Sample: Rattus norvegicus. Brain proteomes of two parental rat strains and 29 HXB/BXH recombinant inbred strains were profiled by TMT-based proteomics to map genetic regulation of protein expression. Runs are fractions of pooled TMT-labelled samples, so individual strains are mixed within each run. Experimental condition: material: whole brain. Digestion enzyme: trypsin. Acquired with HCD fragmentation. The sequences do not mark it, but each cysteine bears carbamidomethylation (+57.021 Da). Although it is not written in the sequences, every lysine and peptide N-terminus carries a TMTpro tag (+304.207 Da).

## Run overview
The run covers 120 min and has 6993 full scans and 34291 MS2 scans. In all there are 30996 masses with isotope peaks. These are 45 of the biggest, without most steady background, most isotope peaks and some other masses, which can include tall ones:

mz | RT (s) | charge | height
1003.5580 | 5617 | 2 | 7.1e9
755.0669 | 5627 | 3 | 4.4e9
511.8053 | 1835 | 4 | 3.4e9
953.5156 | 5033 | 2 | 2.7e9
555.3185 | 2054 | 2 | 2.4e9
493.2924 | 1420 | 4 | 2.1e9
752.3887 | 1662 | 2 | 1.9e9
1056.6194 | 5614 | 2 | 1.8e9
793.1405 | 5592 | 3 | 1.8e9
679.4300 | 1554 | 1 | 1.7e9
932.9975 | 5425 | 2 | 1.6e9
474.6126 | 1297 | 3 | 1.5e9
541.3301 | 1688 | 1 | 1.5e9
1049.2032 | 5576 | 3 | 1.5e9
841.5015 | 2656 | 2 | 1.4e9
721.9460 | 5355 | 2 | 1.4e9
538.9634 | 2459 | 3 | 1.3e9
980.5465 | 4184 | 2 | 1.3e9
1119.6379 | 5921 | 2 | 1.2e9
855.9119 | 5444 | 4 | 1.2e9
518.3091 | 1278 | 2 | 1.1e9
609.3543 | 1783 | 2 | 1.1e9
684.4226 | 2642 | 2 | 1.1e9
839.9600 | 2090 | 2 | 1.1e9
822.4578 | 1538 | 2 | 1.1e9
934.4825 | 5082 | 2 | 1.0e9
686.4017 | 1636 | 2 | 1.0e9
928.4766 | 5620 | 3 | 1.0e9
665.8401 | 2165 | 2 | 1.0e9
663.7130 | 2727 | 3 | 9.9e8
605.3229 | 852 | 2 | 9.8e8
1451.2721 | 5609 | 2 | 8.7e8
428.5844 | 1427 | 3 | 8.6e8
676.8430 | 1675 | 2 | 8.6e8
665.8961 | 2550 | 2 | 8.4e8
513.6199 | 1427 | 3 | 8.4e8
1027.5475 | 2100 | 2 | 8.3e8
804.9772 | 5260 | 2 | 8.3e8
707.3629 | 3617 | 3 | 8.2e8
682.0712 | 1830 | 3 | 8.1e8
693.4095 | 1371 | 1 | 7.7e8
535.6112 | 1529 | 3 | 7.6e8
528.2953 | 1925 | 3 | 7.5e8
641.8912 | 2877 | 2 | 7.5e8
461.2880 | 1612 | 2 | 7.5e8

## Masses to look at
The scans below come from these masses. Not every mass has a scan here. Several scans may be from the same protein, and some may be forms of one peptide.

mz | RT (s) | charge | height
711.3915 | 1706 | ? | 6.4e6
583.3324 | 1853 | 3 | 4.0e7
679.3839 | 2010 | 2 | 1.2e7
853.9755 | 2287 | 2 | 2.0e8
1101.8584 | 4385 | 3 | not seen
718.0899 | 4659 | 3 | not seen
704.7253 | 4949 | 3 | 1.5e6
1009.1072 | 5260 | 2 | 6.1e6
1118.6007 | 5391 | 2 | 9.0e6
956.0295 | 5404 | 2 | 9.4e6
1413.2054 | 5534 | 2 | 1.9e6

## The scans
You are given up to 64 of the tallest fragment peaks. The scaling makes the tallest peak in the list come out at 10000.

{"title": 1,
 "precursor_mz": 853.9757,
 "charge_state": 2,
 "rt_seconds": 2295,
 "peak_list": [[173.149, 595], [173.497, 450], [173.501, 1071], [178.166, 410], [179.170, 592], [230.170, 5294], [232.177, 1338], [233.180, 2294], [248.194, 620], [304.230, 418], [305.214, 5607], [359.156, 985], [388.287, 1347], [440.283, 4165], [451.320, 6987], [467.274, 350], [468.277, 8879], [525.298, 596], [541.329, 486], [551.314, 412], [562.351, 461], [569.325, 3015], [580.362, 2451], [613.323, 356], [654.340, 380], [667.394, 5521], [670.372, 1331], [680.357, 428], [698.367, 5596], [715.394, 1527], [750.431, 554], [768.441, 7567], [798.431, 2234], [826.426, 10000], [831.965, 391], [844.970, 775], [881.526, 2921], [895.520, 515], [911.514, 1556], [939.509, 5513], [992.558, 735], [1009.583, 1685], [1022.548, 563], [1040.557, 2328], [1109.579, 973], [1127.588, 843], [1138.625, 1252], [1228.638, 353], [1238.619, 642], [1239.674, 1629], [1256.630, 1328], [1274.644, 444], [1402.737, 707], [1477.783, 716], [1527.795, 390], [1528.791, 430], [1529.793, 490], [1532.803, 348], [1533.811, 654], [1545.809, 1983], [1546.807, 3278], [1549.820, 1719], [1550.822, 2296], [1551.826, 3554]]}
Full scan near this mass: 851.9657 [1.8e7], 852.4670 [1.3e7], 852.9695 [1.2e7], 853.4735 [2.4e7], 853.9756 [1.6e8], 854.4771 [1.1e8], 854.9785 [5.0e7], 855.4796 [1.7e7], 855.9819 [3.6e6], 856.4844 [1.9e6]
Rank 1: YTEQITSEK (0.99)
From: NADH dehydrogenase [ubiquinone] 1 alpha subcomplex subunit 5 (Ndufa5, Q63362)
Fragment ions:
305.214 tag ion
359.156 int. TEQ
440.283 a1
451.320 y1
468.277 b1
541.329 a2
551.314 b2-H2O
562.351 y2-H2O
569.325 b2
580.362 y2
667.394 y3
670.372 a3
680.357 b3-H2O
698.367 b3
750.431 y4-H2O
768.441 y4
798.431 a4
826.426 b4
844.970 p-H2O++
881.526 y5
911.514 a5
939.509 b5
992.558 y6-NH3
1009.583 y6
1022.548 b6-H2O
1040.557 b6
1109.579 b7-H2O
1127.588 b7
1138.625 y7
1228.638 a8
1238.619 b8-H2O
1239.674 y8
1256.630 b8

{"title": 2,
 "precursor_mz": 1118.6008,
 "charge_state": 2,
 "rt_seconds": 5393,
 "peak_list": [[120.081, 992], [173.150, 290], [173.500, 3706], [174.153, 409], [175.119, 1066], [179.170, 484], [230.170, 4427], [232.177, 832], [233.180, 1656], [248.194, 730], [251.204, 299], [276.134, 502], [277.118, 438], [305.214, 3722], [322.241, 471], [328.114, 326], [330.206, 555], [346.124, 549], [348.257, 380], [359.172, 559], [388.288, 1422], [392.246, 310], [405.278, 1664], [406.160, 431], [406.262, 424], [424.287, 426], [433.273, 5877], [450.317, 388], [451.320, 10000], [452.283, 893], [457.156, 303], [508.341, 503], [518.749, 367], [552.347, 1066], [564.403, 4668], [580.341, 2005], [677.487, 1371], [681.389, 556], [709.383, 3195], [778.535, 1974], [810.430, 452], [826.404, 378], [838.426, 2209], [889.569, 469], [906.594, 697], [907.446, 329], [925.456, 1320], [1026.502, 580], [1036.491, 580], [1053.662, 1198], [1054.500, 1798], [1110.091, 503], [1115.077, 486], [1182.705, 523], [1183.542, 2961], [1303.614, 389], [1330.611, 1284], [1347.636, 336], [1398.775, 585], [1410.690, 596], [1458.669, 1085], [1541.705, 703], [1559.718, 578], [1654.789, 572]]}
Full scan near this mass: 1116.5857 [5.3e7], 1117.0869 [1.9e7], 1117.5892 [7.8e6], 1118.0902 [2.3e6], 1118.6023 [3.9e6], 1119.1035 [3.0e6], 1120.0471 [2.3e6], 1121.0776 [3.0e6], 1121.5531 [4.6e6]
Rank 1: QFEESEEFQTLLK (0.99)
From: BMP/retinoic acid-inducible neural-specific protein 2 (Brinp2, Q8K1M8)
Fragment ions:
120.081 Imm-F
276.134 int. FQ
277.118 int. FE
305.214 tag ion
328.114 int. EES-H2O
346.124 int. EES
405.278 a1
406.160 int. FEE
433.273 b1
451.320 y1
552.347 a2
564.403 y2
580.341 b2
677.487 y3
681.389 a3
709.383 b3
778.535 y4
810.430 a4
838.426 b4
889.569 y5-NH3
906.594 y5
907.446 b5-H2O
925.456 b5
1026.502 a6
1036.491 b6-H2O
1053.662 y6
1054.500 b6
1110.091 p-NH3++
1182.705 y7
1183.542 b7
1330.611 b8
1398.775 y9
1458.669 b9
1541.705 b10-H2O
1559.718 b10
1654.789 b11-H2O

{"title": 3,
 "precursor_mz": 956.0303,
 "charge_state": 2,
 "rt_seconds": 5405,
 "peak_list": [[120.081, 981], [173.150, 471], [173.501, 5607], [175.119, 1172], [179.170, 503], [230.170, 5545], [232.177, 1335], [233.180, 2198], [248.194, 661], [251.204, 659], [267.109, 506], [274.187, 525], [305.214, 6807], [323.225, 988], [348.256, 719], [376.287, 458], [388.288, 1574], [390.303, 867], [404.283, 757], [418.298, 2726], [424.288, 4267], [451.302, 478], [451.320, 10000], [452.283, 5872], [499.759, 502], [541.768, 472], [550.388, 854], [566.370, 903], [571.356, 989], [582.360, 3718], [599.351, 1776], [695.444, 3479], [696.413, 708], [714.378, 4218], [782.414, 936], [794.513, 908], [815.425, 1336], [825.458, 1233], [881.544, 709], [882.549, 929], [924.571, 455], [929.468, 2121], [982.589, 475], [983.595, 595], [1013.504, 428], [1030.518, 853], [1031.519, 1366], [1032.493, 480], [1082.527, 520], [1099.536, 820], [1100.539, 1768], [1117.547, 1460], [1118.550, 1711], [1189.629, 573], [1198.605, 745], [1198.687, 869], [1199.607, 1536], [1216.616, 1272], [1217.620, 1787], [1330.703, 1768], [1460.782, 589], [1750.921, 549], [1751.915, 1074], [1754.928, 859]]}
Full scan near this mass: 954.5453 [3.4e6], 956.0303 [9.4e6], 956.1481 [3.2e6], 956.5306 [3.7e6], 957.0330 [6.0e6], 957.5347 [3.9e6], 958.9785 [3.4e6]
Rank 1: FFDTNTSVLMK (0.99)
From: Cytoskeleton-associated protein 5 (Ckap5, A0A8I6ALB1)
Fragment ions:
120.081 Imm-F
305.214 tag ion
424.288 a1
451.320 y1
452.283 b1
571.356 a2
582.360 y2
599.351 b2
695.444 y3
714.378 b3
794.513 y4
815.425 b4
881.544 y5
929.468 b5
982.589 y6
1030.518 b6
1099.536 b7-H2O
1117.547 b7
1118.550 b7 M+1
1198.605 b8-H2O
1216.616 b8
1217.620 b8 M+1

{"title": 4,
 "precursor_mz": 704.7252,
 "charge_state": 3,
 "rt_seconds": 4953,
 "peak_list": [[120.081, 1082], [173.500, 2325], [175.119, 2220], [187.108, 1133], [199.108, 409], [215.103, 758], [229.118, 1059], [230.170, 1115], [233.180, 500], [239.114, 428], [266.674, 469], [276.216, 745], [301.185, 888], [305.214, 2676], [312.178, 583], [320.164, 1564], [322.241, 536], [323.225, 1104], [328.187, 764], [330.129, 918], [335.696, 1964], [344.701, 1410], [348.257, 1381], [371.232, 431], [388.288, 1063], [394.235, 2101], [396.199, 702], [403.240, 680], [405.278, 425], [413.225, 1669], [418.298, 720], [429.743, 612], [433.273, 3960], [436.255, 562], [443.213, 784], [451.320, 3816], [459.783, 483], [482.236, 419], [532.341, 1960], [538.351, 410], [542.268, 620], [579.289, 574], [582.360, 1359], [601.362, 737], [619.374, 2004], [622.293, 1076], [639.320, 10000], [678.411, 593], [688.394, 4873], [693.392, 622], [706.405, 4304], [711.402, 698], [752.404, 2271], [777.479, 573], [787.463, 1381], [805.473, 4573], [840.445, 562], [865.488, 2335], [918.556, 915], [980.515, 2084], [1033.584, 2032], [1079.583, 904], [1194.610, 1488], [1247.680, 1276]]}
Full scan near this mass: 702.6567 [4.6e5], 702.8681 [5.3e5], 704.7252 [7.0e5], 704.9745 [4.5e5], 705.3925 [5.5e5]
Rank 1: QVSSVIDVDLLPETHR (0.99)
From: Partitioning defective 6 homolog alpha (Pard6a, Q6B4M5)
Fragment ions:
175.119 y1
187.108 int. VS
215.103 int. DV
229.118 int. ID
239.114 int. TH
305.214 tag ion
312.178 y2
320.164 y5++
328.187 int. VID
330.129 int. DVD
396.199 y3-NH3
405.278 a1
413.225 y3
433.273 b1
443.213 int. IDVD
532.341 b2
542.268 y4
601.362 b3-H2O
619.374 b3
622.293 y5-NH3
639.320 y5
678.411 a4
688.394 b4-H2O
706.405 b4
752.404 y6
777.479 a5
787.463 b5-H2O
805.473 b5
840.445 y15++
865.488 y7
918.556 b6
980.515 y8
1033.584 b7
1079.583 y9
1194.610 y10
1247.680 b9

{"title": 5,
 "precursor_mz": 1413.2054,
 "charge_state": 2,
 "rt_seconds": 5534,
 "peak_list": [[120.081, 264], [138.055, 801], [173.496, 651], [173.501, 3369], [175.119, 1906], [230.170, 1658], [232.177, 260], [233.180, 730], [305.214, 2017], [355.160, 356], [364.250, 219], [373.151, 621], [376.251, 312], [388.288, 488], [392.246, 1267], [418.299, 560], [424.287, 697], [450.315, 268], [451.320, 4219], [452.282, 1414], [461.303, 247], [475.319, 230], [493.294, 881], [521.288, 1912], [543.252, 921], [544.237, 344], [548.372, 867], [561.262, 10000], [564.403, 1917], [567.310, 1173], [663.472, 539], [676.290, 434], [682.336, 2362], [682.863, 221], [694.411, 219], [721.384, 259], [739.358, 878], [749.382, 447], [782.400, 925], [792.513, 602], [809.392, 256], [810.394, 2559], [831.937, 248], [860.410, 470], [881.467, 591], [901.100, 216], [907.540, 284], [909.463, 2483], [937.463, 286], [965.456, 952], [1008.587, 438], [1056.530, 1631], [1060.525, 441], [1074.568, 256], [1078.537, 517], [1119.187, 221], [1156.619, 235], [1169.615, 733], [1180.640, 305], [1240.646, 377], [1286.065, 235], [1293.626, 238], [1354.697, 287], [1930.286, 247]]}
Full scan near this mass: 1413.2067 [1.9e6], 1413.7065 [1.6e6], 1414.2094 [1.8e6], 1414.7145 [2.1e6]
Rank 1: FDDGAVFLAACSSGDTDEVLK (0.99)
From: Protein phosphatase 1 regulatory subunit 12A (Ppp1r12a, Q10728)
Fragment ions:
120.081 Imm-F
305.214 tag ion
424.287 a1
451.320 y1
452.282 b1
564.403 y2
567.310 b2
663.472 y3
682.336 b3
739.358 b4
782.400 a5
792.513 y4
810.394 b5
881.467 a6
907.540 y5
909.463 b6
1008.587 y6
1056.530 b7
1169.615 b8
1180.640 y8
1240.646 b9
1354.697 y10

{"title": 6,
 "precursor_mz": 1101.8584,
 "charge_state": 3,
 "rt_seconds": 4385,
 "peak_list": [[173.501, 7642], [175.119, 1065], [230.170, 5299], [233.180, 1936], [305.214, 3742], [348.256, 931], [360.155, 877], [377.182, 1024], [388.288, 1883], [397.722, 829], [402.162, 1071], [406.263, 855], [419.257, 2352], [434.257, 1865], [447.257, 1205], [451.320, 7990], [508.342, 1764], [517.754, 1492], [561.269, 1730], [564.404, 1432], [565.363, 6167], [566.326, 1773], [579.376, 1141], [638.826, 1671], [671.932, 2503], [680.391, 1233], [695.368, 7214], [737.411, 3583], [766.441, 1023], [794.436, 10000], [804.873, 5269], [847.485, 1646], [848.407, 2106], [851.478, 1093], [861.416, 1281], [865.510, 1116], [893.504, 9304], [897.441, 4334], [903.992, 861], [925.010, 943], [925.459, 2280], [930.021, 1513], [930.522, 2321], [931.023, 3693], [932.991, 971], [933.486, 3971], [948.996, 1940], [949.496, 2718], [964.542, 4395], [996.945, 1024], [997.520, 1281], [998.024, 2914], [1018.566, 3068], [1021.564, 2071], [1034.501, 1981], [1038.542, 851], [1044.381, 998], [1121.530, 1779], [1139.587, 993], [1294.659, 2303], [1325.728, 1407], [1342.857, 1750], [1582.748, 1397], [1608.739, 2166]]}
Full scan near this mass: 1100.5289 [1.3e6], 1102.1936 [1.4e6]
Rank 1: NFEVVAGTGDQCLPFDQSHCGDGGK (0.99)
From: Teneurin transmembrane protein 1 (Tenm1, A0ABK0LR19)
Fragment ions:
305.214 tag ion
360.155 int. PFD
402.162 int. TGDQ
419.257 b1
451.320 y1
508.342 y2
517.754 y7++
561.269 y8++
565.363 y3
566.326 b2
680.391 y4
695.368 b3
737.411 y5
766.441 a4
794.436 b4
804.873 y12++
861.416 y13++
865.510 a5
893.504 b5
897.441 y6
964.542 b6
996.945 y15-NH3++
1021.564 b7
1034.501 y7
1121.530 y8
1294.659 b10
1582.748 b12
1608.739 y12

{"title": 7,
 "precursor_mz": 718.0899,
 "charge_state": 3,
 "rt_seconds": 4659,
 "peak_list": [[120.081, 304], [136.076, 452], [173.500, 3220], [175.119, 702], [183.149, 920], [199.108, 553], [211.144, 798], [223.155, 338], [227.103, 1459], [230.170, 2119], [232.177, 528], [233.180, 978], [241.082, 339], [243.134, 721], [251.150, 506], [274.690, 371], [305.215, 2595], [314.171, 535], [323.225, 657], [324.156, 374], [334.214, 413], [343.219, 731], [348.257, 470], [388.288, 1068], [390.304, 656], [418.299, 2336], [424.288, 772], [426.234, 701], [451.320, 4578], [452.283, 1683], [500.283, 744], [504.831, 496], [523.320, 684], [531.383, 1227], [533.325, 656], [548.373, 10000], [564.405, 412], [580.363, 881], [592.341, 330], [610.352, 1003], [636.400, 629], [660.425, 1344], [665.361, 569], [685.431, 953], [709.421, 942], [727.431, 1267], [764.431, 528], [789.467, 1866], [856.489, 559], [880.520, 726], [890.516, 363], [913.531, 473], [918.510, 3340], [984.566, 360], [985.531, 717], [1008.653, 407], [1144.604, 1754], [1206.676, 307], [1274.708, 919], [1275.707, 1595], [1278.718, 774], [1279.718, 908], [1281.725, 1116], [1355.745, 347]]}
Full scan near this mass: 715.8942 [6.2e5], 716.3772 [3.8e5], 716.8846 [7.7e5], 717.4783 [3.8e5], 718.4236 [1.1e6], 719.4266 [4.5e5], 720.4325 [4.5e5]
Rank 1: LLEEEPEPLLHPK (0.99)
From: 5-azacytidine induced gene 1 (Predicted), isoform CRA_a (Cep131, A6HLA8)
Fragment ions:
183.149 int. PL-CO
199.108 int. EP-CO
211.144 int. PL
223.155 int. LH-CO
227.103 int. EP
243.134 int. LE
251.150 int. LH
274.690 y2++
305.215 tag ion
324.156 int. PEP
343.219 y3++
390.304 a1
418.299 b1
451.320 y1
504.831 y6++
531.383 b2
548.373 y2
660.425 b3
685.431 y3
789.467 b4
890.516 a5
918.510 b5
1008.653 y6
1144.604 b7

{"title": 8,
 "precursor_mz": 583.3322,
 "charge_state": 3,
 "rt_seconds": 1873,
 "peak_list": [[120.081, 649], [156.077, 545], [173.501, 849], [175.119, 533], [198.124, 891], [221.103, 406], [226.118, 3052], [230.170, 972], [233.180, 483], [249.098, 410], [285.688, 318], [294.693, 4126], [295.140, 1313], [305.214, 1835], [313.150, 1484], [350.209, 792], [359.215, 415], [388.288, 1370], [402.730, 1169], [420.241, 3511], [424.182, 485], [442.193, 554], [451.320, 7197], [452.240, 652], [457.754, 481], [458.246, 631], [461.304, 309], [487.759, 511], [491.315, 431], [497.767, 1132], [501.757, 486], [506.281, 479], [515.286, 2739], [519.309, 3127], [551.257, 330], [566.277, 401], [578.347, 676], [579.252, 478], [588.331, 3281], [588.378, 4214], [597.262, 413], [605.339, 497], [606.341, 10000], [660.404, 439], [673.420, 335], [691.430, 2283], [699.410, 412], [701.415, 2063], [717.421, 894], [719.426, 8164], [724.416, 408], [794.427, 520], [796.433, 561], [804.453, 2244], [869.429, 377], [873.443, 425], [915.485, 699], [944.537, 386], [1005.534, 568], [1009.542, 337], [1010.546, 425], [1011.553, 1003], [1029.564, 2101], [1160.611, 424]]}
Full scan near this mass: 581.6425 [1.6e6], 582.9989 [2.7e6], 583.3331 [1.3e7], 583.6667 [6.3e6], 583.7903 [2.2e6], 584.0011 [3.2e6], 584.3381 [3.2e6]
Rank 1: DVSLPQSEHK (0.99)
From: Ganglioside-induced differentiation-associated protein 1-like 1 (Gdap1l1, B4F774)
Fragment ions:
198.124 int. PQ-CO
226.118 int. PQ
294.693 y2++
295.140 int. PQS-H2O
305.214 tag ion
313.150 int. PQS
350.209 y3-H2O++
359.215 y3++
402.730 y4++
420.241 b1
442.193 int. PQSE
451.320 y1
457.754 y5-H2O++
458.246 y5-NH3++
491.315 a2
506.281 y6-H2O++
515.286 y6++
519.309 b2
578.347 a3
579.252 int. PQSEH
588.331 b3-H2O
588.378 y2
606.341 b3
691.430 a4
699.410 y3-H2O
701.415 b4-H2O
717.421 y3
719.426 b4
804.453 y4
915.485 y5-NH3
944.537 b6
1011.553 y6-H2O
1029.564 y6
1160.611 b8

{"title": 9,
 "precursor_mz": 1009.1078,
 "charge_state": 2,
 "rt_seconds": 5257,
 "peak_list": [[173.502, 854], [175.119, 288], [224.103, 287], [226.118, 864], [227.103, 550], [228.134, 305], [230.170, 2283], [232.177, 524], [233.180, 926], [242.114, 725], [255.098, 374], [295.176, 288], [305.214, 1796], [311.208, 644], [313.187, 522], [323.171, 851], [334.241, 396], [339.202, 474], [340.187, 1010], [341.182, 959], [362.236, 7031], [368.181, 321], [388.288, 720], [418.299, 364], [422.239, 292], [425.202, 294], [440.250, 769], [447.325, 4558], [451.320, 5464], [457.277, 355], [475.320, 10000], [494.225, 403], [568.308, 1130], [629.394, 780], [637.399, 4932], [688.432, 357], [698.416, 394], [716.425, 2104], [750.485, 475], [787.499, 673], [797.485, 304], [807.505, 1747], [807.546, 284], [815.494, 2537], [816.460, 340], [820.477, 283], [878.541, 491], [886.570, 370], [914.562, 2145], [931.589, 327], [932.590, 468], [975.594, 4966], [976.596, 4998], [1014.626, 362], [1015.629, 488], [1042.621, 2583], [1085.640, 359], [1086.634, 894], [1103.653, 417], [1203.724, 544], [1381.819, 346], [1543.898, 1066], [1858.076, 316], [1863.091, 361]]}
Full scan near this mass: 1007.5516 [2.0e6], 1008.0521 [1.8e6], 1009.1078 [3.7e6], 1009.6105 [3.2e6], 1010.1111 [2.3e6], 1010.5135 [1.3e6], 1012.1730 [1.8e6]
Rank 1: GLPGSVVQPAGIWK (0.99)
From: Dol-P-Man:Man(5)GlcNAc(2)-PP-Dol alpha-1,3-mannosyltransferase (Alg3, F1M8K7)
Fragment ions:
224.103 int. PGS-H2O
226.118 int. QP
228.134 int. VQ
242.114 int. PGS
305.214 tag ion
334.241 a1
339.202 int. PAGI
341.182 int. PGSV
362.236 b1
440.250 int. PGSVV
447.325 a2
451.320 y1
475.320 b2
568.308 int. PGSVVQ
629.394 b4
637.399 y2
688.432 a5
698.416 b5-H2O
716.425 b5
750.485 y3
787.499 a6
797.485 b6-H2O
807.505 y4
815.494 b6
878.541 y5
886.570 a7
914.562 b7
975.594 y6
976.596 y6 M+1
1014.626 a8
1042.621 b8
1086.634 y7-NH3
1103.653 y7

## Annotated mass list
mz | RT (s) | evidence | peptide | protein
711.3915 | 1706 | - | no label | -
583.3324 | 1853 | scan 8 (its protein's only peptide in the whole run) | DVSLPQSEHK | Gdap1l1 (rests on one peptide)
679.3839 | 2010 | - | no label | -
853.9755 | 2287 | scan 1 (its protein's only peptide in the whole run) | YTEQITSEK | Ndufa5 (rests on one peptide)
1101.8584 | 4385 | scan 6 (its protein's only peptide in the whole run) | NFEVVAGTGDQCLPFDQSHCGDGGK | Tenm1 (rests on one peptide)
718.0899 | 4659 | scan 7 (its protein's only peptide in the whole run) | LLEEEPEPLLHPK | Cep131 (rests on one peptide)
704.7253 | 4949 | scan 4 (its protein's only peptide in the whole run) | QVSSVIDVDLLPETHR | Pard6a (rests on one peptide)
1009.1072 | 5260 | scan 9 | GLPGSVVQPAGIWK | Alg3
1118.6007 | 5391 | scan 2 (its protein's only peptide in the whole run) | QFEESEEFQTLLK | Brinp2 (rests on one peptide)
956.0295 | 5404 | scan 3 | FFDTNTSVLMK | Ckap5
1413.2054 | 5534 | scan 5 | FDDGAVFLAACSSGDTDEVLK | Ppp1r12a